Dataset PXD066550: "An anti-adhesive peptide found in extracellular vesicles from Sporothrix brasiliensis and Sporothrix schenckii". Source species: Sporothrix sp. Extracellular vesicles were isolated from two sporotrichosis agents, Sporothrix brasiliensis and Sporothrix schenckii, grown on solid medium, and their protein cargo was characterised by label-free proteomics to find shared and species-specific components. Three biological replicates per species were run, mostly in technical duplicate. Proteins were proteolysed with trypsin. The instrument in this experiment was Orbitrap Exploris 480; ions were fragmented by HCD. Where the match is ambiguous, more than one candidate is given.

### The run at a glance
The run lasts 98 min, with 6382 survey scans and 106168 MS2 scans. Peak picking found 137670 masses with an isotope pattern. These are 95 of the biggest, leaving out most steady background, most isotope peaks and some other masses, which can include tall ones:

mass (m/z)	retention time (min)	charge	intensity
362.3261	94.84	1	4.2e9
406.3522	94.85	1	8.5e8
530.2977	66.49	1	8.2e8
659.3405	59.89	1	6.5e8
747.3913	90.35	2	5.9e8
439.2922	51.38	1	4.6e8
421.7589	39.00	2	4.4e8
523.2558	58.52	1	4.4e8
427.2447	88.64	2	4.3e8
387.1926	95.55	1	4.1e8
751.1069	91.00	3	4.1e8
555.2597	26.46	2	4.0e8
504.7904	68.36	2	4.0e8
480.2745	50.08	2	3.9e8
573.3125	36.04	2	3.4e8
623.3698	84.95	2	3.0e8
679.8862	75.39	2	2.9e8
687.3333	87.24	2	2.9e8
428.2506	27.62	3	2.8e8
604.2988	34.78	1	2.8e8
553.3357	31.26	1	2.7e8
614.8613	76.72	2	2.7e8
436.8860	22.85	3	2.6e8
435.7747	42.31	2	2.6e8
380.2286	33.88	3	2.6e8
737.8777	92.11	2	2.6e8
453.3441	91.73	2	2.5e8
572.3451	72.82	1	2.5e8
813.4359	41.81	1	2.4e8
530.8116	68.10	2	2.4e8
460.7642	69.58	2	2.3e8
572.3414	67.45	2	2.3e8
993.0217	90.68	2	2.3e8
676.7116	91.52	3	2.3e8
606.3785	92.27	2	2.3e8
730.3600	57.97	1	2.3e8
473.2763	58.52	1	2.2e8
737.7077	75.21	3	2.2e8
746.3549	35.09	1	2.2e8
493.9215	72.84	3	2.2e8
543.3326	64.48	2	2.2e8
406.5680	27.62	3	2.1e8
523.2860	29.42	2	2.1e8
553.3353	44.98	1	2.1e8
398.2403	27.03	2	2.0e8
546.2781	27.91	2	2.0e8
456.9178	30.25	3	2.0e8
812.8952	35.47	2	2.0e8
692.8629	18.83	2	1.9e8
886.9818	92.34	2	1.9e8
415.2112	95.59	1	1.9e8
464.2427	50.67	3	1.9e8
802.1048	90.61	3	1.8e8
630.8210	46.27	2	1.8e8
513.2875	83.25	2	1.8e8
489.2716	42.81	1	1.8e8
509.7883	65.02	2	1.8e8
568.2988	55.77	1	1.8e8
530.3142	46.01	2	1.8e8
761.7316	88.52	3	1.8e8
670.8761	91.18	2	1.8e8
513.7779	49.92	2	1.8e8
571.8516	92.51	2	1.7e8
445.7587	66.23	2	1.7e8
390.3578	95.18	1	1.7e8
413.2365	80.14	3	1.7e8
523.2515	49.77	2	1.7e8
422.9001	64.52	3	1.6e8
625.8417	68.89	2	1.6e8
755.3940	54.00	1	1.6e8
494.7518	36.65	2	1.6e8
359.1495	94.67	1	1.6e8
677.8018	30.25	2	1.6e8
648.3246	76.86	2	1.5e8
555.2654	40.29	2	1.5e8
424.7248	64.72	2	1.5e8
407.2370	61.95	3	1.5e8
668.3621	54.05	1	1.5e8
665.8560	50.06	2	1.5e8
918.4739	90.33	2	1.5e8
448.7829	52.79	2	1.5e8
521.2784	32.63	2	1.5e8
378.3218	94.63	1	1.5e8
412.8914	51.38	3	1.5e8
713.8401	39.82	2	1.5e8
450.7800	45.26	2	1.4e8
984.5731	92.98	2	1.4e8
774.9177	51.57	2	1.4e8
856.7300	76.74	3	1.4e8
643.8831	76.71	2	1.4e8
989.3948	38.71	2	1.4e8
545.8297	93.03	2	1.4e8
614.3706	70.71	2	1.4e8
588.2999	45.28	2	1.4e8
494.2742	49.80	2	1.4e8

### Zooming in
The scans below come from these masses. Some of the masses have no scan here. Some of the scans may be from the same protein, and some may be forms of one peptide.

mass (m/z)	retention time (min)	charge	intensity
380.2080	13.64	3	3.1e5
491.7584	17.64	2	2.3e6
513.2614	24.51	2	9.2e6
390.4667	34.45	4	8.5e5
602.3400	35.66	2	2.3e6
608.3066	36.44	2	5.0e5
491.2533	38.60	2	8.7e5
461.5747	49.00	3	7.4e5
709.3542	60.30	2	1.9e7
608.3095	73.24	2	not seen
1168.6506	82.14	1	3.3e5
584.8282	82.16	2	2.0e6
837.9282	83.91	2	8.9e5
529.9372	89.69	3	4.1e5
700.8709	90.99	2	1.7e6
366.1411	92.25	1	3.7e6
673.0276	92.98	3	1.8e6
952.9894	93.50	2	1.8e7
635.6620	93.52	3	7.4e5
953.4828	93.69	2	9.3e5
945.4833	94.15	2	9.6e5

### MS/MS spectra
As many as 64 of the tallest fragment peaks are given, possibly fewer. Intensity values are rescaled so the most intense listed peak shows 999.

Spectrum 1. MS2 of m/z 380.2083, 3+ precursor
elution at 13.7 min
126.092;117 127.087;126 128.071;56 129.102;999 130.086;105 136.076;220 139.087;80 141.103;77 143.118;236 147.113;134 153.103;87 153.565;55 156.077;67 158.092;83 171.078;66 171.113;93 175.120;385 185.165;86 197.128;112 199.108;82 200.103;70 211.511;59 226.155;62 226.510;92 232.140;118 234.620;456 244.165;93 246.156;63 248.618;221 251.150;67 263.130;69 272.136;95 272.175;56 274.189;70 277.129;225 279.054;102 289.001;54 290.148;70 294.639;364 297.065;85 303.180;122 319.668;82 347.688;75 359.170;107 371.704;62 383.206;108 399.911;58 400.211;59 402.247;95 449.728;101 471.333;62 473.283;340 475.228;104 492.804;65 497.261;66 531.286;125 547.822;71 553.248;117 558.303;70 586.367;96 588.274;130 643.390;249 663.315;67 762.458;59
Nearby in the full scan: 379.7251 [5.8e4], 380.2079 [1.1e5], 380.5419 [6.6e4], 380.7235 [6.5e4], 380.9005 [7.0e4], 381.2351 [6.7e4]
Fragment assignments: 175.120 (y1 +R) | 274.189 (y2 +V) | 402.247 (y3 +Q) | 473.283 (y4 +A) | 586.367 (y5 +I) | 643.390 (y6 +G) | 272.136 (b2 +RD) | 359.170 (b3 +S) | 248.618 (b4^2 +H) | 553.248 (b5 +G) | 277.129 (b5^2) | 158.092 (y1-NH3)
Candidates, best first:
1. RDSHGIAQVR: 99%

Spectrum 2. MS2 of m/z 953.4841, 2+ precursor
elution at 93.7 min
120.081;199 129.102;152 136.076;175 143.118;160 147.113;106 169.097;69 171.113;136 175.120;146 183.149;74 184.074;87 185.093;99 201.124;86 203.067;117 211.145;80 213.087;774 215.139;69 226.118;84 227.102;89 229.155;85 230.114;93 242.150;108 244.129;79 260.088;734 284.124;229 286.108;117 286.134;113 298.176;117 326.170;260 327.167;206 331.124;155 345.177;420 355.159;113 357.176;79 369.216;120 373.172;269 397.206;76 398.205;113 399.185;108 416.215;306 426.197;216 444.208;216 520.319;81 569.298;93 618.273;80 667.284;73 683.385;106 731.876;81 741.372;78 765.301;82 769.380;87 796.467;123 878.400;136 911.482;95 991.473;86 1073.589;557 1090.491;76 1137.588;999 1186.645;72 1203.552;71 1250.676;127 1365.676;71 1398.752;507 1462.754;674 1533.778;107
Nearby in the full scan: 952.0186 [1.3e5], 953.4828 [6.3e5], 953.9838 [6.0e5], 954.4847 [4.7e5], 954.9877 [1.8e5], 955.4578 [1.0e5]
Fragment assignments: 147.113 (y1 +K) | 520.319 (y4 +M[Oxidation]LI) | 683.385 (y5 +Y) | 796.467 (y6 +L) | 911.482 (y7 +D) | 1137.588 (y9 +PE) | 569.298 (y9^2) | 1250.676 (y10 +I) | 1365.676 (y11 +D) | 1462.754 (y12 +P) | 731.876 (y12^2) | 1533.778 (y13 +A) | 203.067 (b2 +SN[Deamidated]) | 260.088 (b3 +G) | 373.172 (b4 +L) | 444.208 (b5 +A) | 769.380 (b8 +PDI) | 129.102 (y1-H2O) | 1073.589 (y9-CH4SO) | 1398.752 (y12-CH4SO) | 355.159 (b4-H2O) | 426.197 (b5-H2O) | 345.177 (a4) | 416.215 (a5) | 242.150 (int GLA) | 284.124 (int APD) | 326.170 (int PDI) | 357.176 (int N[Deamidated]GLA) | 397.206 (int LAPD) | 136.076 (Y immonium)
Candidates, best first:
1. SN[Deamidated]GLAPDIPEDLYM[Oxidation]LIK: 98%

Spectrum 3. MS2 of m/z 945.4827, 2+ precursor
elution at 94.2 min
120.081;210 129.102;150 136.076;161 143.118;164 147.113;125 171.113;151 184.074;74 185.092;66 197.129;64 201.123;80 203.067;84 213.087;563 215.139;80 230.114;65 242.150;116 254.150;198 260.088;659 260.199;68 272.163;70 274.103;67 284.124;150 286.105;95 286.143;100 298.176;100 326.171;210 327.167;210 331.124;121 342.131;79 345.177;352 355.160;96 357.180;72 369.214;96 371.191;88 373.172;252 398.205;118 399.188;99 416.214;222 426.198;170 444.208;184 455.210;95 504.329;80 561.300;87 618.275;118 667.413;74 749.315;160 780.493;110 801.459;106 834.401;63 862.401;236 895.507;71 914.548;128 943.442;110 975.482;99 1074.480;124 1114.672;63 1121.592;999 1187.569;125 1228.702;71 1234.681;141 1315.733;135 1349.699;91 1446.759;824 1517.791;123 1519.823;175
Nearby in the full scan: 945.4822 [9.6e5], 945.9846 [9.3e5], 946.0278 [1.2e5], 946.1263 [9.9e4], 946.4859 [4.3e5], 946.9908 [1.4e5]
Compared with scan 2, the neutral mass is about 16.00 Da lighter. Shared peaks include scan 2's b2, b3, b4, b5 and y1. Shifted by that mass, divided by the ion's charge: scan 2's y9 to 1121.592, y9^2 to 561.300, y10 to 1234.681, y11 to 1349.699, y12 to 1446.759.
Fragment assignments: 147.113 (y1 +K) | 260.199 (y2 +I) | 1121.592 (y9) | 561.300 (y9^2) | 1234.681 (y10 +I) | 1349.699 (y11 +D) | 1446.759 (y12 +P) | 1517.791 (y13 +A) | 203.067 (b2 +SN[Deamidated]) | 260.088 (b3 +G) | 373.172 (b4 +L) | 444.208 (b5 +A) | 129.102 (y1-H2O) | 355.160 (b4-H2O) | 426.198 (b5-H2O) | 345.177 (a4) | 416.214 (a5) | 143.118 (int GL-CO) | 171.113 (int GL) | 185.092 (int PD-CO) | 213.087 (int PD) | 242.150 (int GLA) | 284.124 (int APD) | 286.143 (int N[Deamidated]GL) | 326.171 (int PDI) | 342.131 (int PED) | 357.180 (int N[Deamidated]GLA) | 618.275 (int PEDLY) | 749.315 (int PEDLYM) | 136.076 (Y immonium)
Candidates, best first:
1. SN[Deamidated]GLAPDIPEDLYMLIK: 98%

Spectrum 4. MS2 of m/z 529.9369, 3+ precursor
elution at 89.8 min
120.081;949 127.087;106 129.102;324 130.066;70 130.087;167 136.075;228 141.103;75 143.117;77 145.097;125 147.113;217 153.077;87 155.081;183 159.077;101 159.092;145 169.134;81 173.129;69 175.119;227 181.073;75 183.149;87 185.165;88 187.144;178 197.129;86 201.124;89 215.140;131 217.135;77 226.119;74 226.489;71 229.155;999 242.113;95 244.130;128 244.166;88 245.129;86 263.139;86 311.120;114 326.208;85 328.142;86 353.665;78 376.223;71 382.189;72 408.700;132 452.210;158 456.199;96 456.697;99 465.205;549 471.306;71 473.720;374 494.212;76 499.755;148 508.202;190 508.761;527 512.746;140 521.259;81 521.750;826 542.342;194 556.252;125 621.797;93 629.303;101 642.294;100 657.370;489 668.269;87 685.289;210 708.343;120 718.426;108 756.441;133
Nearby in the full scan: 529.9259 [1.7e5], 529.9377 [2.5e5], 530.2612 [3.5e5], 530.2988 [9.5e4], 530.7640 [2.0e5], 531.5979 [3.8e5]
Fragment assignments: 147.113 (y1 +K) | 244.166 (y2 +P) | 471.306 (y4 +AR) | 542.342 (y5 +A) | 657.370 (y6 +D) | 756.441 (y7 +V) | 181.073 (b1 +[Carbamyl]-H) | 328.142 (b2 +F) | 556.252 (b4 +VE) | 685.289 (b5 +E) | 129.102 (y1-H2O) | 130.087 (y1-NH3) | 153.077 (a1) | 120.081 (F immonium)
Candidates, best first:
1. [Carbamyl]-HFVEEFVDAARPK: 85%

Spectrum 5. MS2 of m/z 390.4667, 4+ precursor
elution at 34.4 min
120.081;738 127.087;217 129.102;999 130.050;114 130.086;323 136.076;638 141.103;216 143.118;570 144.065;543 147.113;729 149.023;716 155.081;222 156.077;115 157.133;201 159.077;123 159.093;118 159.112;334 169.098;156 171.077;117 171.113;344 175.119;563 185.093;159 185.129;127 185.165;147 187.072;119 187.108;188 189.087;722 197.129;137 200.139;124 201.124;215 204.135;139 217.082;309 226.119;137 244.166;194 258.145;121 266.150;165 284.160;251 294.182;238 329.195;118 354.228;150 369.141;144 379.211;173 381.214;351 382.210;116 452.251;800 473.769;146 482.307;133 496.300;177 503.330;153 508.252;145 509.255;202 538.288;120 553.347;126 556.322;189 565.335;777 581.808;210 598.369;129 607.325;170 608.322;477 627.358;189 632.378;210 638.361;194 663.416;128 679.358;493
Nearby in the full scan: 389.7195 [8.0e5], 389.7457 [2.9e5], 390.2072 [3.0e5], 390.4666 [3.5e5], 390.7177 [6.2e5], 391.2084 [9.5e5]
Fragment assignments: no ion series assigned
Candidates, best first: no peptide assigned

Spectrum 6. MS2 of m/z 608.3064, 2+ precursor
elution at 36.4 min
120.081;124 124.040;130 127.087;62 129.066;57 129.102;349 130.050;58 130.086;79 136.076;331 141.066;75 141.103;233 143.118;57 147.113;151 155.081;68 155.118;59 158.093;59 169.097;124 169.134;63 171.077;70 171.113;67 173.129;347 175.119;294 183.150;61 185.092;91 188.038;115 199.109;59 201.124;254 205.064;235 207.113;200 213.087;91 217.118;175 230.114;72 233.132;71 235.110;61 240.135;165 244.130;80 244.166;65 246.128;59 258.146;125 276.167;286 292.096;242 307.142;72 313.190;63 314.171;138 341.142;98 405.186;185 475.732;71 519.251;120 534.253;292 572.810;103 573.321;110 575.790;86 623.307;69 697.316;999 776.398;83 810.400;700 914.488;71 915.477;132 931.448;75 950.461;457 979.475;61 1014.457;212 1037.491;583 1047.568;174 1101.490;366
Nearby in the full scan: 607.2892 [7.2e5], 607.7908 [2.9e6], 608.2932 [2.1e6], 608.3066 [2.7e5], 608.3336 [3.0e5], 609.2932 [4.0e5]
Fragment assignments: 147.113 (y1 +K) | 307.142 (y2 +C[Carbamidomethyl]) | 776.398 (y6) | 213.087 (b2 +PD) | 341.142 (b3 +Q) | 129.102 (y1-H2O) | 130.086 (y1-NH3) | 185.092 (a2)
Candidates, best first:
1. PDQVVEQIC[Carbamidomethyl]K: 70%

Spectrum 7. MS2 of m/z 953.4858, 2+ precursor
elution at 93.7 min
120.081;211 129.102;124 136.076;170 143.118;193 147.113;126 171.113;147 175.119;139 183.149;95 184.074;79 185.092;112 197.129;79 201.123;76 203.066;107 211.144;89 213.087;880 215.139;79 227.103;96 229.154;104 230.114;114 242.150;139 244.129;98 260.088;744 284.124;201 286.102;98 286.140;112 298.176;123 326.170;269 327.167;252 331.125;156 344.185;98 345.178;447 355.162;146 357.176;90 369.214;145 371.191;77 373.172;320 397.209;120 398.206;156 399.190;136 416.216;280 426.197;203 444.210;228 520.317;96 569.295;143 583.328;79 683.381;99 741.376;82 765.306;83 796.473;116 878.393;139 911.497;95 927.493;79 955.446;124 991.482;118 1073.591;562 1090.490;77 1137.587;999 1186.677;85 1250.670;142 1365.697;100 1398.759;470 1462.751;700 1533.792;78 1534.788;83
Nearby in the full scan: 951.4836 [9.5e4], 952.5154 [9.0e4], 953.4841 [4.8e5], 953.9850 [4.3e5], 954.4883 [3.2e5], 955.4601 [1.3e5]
The same precursor as scan 2 and at about the same time. The peaks in common include scan 2's y5, y7, y9, y9^2, y10, y11, y12 and y13.
Fragment assignments: 147.113 (y1 +K) | 520.317 (y4 +M[Oxidation]LI) | 683.381 (y5 +Y) | 911.497 (y7 +DL) | 1137.587 (y9 +PE) | 569.295 (y9^2) | 1250.670 (y10 +I) | 1365.697 (y11 +D) | 1462.751 (y12 +P) | 1533.792 (y13 +A) | 203.066 (b2 +SN[Deamidated]) | 260.088 (b3 +G) | 373.172 (b4 +L) | 444.210 (b5 +A) | 129.102 (y1-H2O) | 1073.591 (y9-CH4SO) | 1186.677 (y10-CH4SO) | 1398.759 (y12-CH4SO) | 355.162 (b4-H2O) | 426.197 (b5-H2O) | 345.178 (a4) | 416.216 (a5) | 242.150 (int GLA) | 284.124 (int APD) | 286.140 (int N[Deamidated]GL) | 326.170 (int PDI) | 357.176 (int N[Deamidated]GLA) | 397.209 (int LAPD) | 136.076 (Y immonium) | 1534.788 (y13 13C)
Candidates, best first:
1. SN[Deamidated]GLAPDIPEDLYM[Oxidation]LIK: 98%

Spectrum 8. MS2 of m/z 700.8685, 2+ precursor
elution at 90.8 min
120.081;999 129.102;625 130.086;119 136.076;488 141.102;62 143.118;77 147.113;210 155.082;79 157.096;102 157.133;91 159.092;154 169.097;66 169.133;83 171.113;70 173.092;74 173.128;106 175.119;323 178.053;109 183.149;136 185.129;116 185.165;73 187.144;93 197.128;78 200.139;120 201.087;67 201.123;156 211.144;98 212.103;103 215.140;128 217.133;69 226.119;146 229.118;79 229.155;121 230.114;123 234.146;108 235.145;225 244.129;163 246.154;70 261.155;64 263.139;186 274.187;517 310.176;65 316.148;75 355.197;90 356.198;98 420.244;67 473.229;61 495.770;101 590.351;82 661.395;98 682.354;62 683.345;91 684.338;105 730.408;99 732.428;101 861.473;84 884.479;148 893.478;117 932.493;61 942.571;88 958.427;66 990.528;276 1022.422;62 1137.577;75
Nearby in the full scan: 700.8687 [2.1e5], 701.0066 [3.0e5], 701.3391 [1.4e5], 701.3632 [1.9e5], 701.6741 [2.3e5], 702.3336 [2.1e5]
Fragment assignments: 175.119 (y1 +R) | 730.408 (y6) | 893.478 (y7 +Y) | 990.528 (y8 +P) | 495.770 (y8^2) | 1137.577 (y9 +F) | 263.139 (b2 +VY) | 235.145 (a2) | 120.081 (F immonium) | 136.076 (Y immonium)
Candidates, best first:
1. VYFPYDVDIIR via the M+1 peak: 99%

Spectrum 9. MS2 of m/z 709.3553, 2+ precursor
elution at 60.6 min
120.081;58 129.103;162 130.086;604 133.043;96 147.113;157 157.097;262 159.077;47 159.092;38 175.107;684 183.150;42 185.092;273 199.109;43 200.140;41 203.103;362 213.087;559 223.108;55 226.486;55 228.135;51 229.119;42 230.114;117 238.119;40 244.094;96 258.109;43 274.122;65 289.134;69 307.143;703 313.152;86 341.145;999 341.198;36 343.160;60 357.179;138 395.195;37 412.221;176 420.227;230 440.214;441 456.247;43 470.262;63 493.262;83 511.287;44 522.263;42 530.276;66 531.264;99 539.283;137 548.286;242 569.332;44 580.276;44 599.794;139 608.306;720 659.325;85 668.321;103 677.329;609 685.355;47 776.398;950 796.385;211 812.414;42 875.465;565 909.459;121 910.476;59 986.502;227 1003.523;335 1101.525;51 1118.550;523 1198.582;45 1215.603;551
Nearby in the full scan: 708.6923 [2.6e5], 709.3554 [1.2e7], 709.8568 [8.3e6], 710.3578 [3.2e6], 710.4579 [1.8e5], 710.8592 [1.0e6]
Fragment assignments: 147.113 (y1 +K) | 307.143 (y2 +C[Carbamidomethyl]) | 420.227 (y3 +I) | 548.286 (y4 +Q) | 677.329 (y5 +E) | 776.398 (y6 +V) | 875.465 (y7 +V) | 1003.523 (y8 +Q) | 1118.550 (y9 +D) | 1215.603 (y10 +P) | 608.306 (y10^2) | 203.103 (b2 +TT) | 129.103 (y1-H2O) | 130.086 (y1-NH3) | 289.134 (y2-H2O) | 530.276 (y4-H2O) | 531.264 (y4-NH3) | 986.502 (y8-NH3) | 493.262 (y8-H2O^2) | 1101.525 (y9-NH3) | 1198.582 (y10-NH3) | 599.794 (y10-NH3^2) | 185.092 (b2-H2O) | 175.107 (a2) | 199.109 (int TP) | 200.140 (int QV-CO) | 213.087 (int PD) | 228.135 (int QV) | 229.119 (int VE) | 230.114 (int EQ-CO) | 244.094 (int DQ) | 258.109 (int EQ) | 274.122 (int IC[Carbamidomethyl]) | 341.145 (int PDQ) | 343.160 (int DQV) | 357.179 (int VEQ) | 440.214 (int PDQV) | 456.247 (int QVVE) | 470.262 (int VEQI) | 539.283 (int PDQVV) | 668.321 (int PDQVVE) | 133.043 (C(cam) immonium)
Candidates, best first:
1. TTPDQVVEQIC[Carbamidomethyl]K: 99%

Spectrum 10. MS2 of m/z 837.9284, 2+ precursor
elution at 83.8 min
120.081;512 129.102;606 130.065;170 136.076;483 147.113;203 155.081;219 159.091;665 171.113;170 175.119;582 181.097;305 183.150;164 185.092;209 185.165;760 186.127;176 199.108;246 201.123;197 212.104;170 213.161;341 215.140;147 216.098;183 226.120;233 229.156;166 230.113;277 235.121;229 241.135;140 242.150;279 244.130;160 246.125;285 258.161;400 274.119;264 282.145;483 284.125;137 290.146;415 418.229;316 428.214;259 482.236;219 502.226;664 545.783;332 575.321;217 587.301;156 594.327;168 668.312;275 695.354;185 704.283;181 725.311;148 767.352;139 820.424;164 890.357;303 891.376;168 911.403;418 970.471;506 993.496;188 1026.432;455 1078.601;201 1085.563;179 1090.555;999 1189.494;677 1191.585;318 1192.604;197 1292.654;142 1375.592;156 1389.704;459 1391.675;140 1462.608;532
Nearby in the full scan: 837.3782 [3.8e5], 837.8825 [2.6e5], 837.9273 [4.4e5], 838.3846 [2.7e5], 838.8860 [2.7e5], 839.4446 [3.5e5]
Fragment assignments: 175.119 (y1 +R) | 290.146 (y2 +D) | 575.321 (y5 +TAI) | 993.496 (y9) | 1090.555 (y10 +P) | 545.783 (y10^2) | 1191.585 (y11 +T) | 1292.654 (y12 +T) | 1389.704 (y13 +P) | 695.354 (y13^2) | 587.301 (y11-H2O^2) | 820.424 (b8-H2O) | 258.161 (a2) | 120.081 (F immonium) | 159.091 (W immonium)
Candidates, best first:
1. WVPTTPGVFDTAIDR: 99%

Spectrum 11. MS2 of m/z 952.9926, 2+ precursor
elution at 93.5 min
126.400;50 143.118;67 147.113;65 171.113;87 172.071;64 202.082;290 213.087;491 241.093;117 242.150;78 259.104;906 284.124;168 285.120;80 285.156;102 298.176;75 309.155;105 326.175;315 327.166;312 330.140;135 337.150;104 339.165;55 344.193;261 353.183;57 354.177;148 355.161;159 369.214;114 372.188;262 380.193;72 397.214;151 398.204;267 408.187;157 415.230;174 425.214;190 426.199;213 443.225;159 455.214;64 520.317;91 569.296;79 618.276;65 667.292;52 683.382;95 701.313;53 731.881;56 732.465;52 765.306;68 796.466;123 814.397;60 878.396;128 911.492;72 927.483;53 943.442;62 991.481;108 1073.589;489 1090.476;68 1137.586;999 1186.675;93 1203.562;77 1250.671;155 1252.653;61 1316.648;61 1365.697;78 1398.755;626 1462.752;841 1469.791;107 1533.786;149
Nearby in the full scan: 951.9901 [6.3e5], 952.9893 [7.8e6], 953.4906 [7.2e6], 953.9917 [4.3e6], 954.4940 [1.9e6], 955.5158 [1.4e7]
Relative to scan 2, the neutral mass is about 0.98 Da lighter. Shared peaks include scan 2's y7, y9, y9^2, y10, y11, y12, y12^2 and y13. Shifted by that mass: that scan's b2 to 202.082, b3 to 259.104, b4 to 372.188, b5 to 443.225.
Fragment assignments: 147.113 (y1 +K) | 520.317 (y4 +M[Oxidation]LI) | 683.382 (y5 +Y) | 796.466 (y6 +L) | 911.492 (y7 +D) | 1137.586 (y9 +PE) | 569.296 (y9^2) | 1250.671 (y10 +I) | 1365.697 (y11 +D) | 1462.752 (y12 +P) | 731.881 (y12^2) | 1533.786 (y13 +A) | 202.082 (b2 +SN) | 259.104 (b3 +G) | 372.188 (b4 +L) | 443.225 (b5 +A) | 732.465 (y6-CH4SO) | 1073.589 (y9-CH4SO) | 1186.675 (y10-CH4SO) | 1398.755 (y12-CH4SO) | 1469.791 (y13-CH4SO) | 241.093 (b3-H2O) | 354.177 (b4-H2O) | 355.161 (b4-NH3) | 425.214 (b5-H2O) | 426.199 (b5-NH3) | 344.193 (a4) | 415.230 (a5) | 143.118 (int GL-CO) | 171.113 (int GL) | 172.071 (int NG) | 213.087 (int PD) | 242.150 (int GLA) | 284.124 (int APD) | 285.156 (int NGL) | 455.214 (int DIPE) | 618.276 (int PEDLY) | 667.292 (int PDIPED)
Candidates, best first:
1. SNGLAPDIPEDLYM[Oxidation]LIK: 99%

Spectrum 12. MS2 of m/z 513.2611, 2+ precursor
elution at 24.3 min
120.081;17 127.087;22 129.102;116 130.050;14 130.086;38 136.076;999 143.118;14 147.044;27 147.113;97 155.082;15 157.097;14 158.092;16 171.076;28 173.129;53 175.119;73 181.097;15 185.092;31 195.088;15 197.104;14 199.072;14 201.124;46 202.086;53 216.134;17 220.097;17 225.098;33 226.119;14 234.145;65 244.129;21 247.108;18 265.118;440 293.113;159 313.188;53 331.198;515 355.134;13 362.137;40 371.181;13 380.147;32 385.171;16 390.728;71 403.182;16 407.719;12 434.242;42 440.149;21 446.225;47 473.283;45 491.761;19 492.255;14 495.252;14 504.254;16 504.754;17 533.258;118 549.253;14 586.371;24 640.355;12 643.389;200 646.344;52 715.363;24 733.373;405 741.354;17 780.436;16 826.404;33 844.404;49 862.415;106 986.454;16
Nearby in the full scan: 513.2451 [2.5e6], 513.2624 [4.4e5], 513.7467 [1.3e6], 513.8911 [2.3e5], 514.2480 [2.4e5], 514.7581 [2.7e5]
Fragment assignments: no ion series assigned
Candidates, best first: no peptide assigned

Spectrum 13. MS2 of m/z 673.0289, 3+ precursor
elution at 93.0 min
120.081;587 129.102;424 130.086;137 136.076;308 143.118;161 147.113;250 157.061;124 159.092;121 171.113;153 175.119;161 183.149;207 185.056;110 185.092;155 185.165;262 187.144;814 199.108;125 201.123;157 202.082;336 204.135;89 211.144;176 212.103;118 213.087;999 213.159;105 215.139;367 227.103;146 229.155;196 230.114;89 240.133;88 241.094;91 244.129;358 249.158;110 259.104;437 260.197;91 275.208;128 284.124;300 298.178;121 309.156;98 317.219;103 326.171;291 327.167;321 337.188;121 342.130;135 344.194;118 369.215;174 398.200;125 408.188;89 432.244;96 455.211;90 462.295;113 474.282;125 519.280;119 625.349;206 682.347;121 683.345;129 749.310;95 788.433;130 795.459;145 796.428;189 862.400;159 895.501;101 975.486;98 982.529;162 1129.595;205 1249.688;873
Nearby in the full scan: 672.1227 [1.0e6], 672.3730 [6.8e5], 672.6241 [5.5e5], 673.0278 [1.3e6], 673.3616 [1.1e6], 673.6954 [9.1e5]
Relative to scan 11, this peptide measures about 112.09 Da heavier. Recurring here: scan 11's b2, b3 and y1. Moved by the same mass, divided by the ion's charge: scan 11's y9 to 1249.688 (y10 here), y9^2 to 625.349 (y10^2 here).
Fragment assignments: 147.113 (y1 +K) | 275.208 (y2 +K) | 1249.688 (y10) | 625.349 (y10^2) | 202.082 (b2 +SN) | 259.104 (b3 +G) | 129.102 (y1-H2O) | 130.086 (y1-NH3) | 185.056 (b2-NH3) | 241.094 (b3-H2O) | 284.124 (int APD) | 326.171 (int PDI) | 342.130 (int PED) | 455.211 (int DIPE) | 136.076 (Y immonium)
Candidates, best first:
1. SNGLAPDIPEDLYMLIKK: 90%

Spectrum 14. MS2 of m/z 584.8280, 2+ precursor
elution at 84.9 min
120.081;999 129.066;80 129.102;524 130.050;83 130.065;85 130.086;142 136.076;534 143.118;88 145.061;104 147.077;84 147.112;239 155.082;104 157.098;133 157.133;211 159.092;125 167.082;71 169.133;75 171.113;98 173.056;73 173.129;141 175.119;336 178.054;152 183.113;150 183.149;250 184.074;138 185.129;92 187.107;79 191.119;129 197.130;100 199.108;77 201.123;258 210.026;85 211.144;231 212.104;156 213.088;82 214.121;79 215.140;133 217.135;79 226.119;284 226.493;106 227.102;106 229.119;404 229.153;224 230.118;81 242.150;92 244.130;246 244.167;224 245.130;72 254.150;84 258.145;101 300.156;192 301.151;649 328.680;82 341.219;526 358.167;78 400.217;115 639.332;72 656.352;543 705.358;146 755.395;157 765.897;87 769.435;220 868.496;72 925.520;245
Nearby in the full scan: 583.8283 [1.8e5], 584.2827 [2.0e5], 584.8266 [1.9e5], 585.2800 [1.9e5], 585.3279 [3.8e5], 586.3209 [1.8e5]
Fragment assignments: 175.119 (y1 +R) | 656.352 (y5) | 328.680 (y5^2) | 769.435 (y6 +L) | 868.496 (y7 +V) | 925.520 (y8 +G) | 145.061 (b1 +[Carbamyl]-T) | 244.130 (b2 +V) | 301.151 (b3 +G) | 400.217 (b4 +V) | 639.332 (y5-NH3) | 226.119 (b2-H2O) | 159.092 (W immonium)
Candidates, best first:
1. [Carbamyl]-TVGVLPPTWR: 85%

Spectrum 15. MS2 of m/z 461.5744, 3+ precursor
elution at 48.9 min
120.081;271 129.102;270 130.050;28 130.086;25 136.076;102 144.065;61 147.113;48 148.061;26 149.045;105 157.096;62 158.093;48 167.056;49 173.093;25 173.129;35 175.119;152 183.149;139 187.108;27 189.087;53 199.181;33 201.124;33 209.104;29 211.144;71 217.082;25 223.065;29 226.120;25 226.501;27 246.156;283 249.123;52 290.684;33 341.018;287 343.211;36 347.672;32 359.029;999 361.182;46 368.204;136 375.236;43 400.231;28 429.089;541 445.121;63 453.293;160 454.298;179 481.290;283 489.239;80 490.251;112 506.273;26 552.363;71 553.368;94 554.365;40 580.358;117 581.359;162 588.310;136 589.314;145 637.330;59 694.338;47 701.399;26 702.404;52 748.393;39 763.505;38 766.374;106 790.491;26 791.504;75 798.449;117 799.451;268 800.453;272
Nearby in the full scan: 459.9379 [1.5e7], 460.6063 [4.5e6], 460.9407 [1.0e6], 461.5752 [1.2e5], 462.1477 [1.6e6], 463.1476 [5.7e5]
Fragment assignments: 175.119 (y1 +R) | 246.156 (y2 +A) | 343.211 (y3 +P) | 506.273 (y4 +Y) | 217.082 (b2 +DT) | 158.093 (y1-NH3) | 189.087 (a2) | 120.081 (F immonium) | 136.076 (Y immonium)
Candidates, best first:
1. DTSALFNKYPAR: 90%

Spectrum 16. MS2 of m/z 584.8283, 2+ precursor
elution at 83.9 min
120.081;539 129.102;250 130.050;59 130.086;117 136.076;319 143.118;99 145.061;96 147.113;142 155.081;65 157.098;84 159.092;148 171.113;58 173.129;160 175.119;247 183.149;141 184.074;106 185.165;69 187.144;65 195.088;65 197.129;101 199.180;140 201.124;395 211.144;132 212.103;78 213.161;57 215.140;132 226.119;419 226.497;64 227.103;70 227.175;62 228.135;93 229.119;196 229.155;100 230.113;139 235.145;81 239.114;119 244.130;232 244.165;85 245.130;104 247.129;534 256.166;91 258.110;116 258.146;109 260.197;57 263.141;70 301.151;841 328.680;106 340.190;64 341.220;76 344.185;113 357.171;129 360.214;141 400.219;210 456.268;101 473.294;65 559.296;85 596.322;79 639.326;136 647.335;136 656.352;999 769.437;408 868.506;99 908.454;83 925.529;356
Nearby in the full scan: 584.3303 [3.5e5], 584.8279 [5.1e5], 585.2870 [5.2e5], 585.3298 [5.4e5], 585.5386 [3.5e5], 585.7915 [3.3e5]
The same precursor as scan 14. The peaks in common include scan 14's b3, b4, y1, y5, y5^2, y6, y7 and y8.
Fragment assignments: 175.119 (y1 +R) | 559.296 (y4 +PTW) | 656.352 (y5 +P) | 328.680 (y5^2) | 769.437 (y6 +L) | 868.506 (y7 +V) | 925.529 (y8 +G) | 145.061 (b1 +[Carbamyl]-T) | 244.130 (b2 +V) | 301.151 (b3 +G) | 400.219 (b4 +V) | 639.326 (y5-NH3) | 226.119 (b2-H2O) | 129.102 (int VG-CO) | 157.098 (int VG) | 183.149 (int LP-CO) | 185.165 (int VL-CO) | 211.144 (int LP) | 213.161 (int VL) | 256.166 (int VGV) | 159.092 (W immonium)
Candidates, best first:
1. [Carbamyl]-TVGVLPPTWR: 85%

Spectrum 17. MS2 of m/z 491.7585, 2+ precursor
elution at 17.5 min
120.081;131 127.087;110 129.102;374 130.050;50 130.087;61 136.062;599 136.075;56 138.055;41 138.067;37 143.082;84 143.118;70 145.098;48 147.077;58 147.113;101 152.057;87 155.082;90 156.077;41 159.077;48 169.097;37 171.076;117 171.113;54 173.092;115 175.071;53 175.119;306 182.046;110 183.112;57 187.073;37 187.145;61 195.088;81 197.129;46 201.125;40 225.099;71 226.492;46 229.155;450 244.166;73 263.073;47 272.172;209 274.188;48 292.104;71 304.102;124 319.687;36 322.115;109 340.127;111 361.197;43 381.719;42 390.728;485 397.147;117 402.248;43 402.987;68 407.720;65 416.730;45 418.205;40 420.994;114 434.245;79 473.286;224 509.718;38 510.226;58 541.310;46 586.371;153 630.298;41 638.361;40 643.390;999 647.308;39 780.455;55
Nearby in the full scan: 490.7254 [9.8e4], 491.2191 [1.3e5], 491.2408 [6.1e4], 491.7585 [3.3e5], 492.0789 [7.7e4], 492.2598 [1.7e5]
Relative to scan 1, the neutral mass is about 156.10 Da lighter. The peaks in common include scan 1's y1, y2, y3, y4, y5 and y6. Moved by the same mass: scan 1's b5 to 397.147 (b4 here).
Fragment assignments: 175.119 (y1 +R) | 274.188 (y2 +V) | 402.248 (y3 +Q) | 473.286 (y4 +A) | 586.371 (y5 +I) | 643.390 (y6 +G) | 780.455 (y7 +H) | 390.728 (y7^2) | 434.245 (y8^2 +S) | 340.127 (b3 +DSH) | 397.147 (b4 +G) | 510.226 (b5 +I) | 322.115 (b3-H2O) | 175.071 (a2)
Candidates, best first:
1. DSHGIAQVR: 99%

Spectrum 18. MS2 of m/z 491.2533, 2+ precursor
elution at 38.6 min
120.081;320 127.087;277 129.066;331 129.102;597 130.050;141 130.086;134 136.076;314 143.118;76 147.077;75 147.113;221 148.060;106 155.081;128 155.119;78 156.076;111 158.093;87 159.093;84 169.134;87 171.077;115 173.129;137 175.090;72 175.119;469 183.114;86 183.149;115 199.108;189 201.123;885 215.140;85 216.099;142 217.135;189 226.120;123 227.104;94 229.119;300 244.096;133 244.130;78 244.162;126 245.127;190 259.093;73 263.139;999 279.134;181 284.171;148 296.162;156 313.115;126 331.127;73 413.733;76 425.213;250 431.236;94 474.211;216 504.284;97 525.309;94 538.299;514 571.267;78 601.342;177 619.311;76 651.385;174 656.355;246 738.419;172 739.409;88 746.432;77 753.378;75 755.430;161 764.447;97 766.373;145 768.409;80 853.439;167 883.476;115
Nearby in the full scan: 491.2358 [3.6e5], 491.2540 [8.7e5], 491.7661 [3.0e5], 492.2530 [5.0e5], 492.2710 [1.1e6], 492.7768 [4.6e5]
Fragment assignments: 175.119 (y1 +R) | 425.213 (y3 +YS) | 538.299 (y4 +I) | 651.385 (y5 +I) | 738.419 (y6 +S) | 853.439 (y7 +D) | 129.066 (b2 +GA) | 244.096 (b3 +D) | 331.127 (b4 +S) | 158.093 (y1-NH3) | 245.127 (y2-NH3) | 313.115 (b4-H2O) | 216.099 (a3) | 136.076 (Y immonium)
Candidates, best first:
1. GADSIIYSR: 99%

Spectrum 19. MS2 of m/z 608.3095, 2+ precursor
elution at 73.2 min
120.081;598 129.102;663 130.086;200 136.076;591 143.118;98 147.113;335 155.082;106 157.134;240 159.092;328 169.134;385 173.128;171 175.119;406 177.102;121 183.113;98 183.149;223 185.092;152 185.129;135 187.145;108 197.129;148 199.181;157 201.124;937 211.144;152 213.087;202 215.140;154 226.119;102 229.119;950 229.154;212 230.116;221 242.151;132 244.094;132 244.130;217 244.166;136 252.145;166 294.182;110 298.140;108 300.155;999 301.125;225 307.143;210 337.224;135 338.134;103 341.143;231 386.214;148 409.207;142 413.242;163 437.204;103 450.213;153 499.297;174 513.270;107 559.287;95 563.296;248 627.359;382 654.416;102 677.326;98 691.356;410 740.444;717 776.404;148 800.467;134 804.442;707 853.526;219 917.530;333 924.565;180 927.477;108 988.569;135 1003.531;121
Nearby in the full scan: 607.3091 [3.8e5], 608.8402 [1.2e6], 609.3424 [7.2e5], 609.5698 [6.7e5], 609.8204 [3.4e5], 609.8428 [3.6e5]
Compared with scan 9, the neutral mass is about 202.09 Da lighter. Shared peaks include that scan's y1, y2, y5, y6 and y8.
Fragment assignments: 147.113 (y1 +K) | 307.143 (y2 +C[Carbamidomethyl]) | 677.326 (y5 +EQI) | 776.404 (y6 +V) | 1003.531 (y8 +QV) | 213.087 (b2 +PD) | 341.143 (b3 +Q) | 129.102 (y1-H2O) | 130.086 (y1-NH3) | 185.092 (a2)
Candidates, best first:
1. PDQVVEQIC[Carbamidomethyl]K: 75%

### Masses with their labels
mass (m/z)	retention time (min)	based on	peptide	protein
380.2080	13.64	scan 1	RDSHGIAQVR	RPS13
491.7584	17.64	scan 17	DSHGIAQVR	RPS13
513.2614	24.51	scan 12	no label	-
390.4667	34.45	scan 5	no label	-
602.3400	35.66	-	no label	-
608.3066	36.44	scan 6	PDQVVEQIC[Carbamidomethyl]K (uncertain)	RPS13, if the peptide is right
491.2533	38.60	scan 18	GADSIIYSR	DNF1
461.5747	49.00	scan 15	DTSALFNKYPAR	CHO2
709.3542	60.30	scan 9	TTPDQVVEQIC[Carbamidomethyl]K	RPS13
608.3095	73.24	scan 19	PDQVVEQIC[Carbamidomethyl]K (uncertain)	RPS13, if the peptide is right
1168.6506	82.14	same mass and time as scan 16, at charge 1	[Carbamyl]-TVGVLPPTWR	RPS13
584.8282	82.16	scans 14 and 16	[Carbamyl]-TVGVLPPTWR	RPS13
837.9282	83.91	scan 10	WVPTTPGVFDTAIDR	CHO2
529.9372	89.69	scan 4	[Carbamyl]-HFVEEFVDAARPK	CHO2
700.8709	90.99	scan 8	VYFPYDVDIIR via the M+1 peak	DNF1
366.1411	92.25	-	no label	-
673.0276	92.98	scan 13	SNGLAPDIPEDLYMLIKK	RPS13
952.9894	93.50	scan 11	SNGLAPDIPEDLYM[Oxidation]LIK	RPS13
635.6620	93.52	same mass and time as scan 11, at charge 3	SNGLAPDIPEDLYM[Oxidation]LIK	RPS13
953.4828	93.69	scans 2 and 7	SN[Deamidated]GLAPDIPEDLYM[Oxidation]LIK	RPS13
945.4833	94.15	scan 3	SN[Deamidated]GLAPDIPEDLYMLIK	RPS13

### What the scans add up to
- Scans 1, 2, 3, 7, 9, 11, 13, 14, 16 and 17: 6 peptides of Ribosomal 40S subunit protein S13 (RPS13, A0ABP0BUM8, Sporothrix eucalyptigena). These scans cover residues 28-39, 55-64, 77-94 and 131-140 of its 151 residues. Scans 6 and 19 may belong here too.
- Scans 4, 10 and 15: 3 peptides of Phosphatidylethanolamine N-methyltransferase (CHO2, A0ABP0ALB9, Sporothrix eucalyptigena). These scans cover residues 659-671, 682-693 and 809-823 of its 1000 residues.
- Scans 8 and 18: 2 peptides of Phospholipid-transporting ATPase (DNF1, A0ABP0DE78, Sporothrix epigloea). These scans cover residues 890-898 and 1416-1426 of its 1629 residues.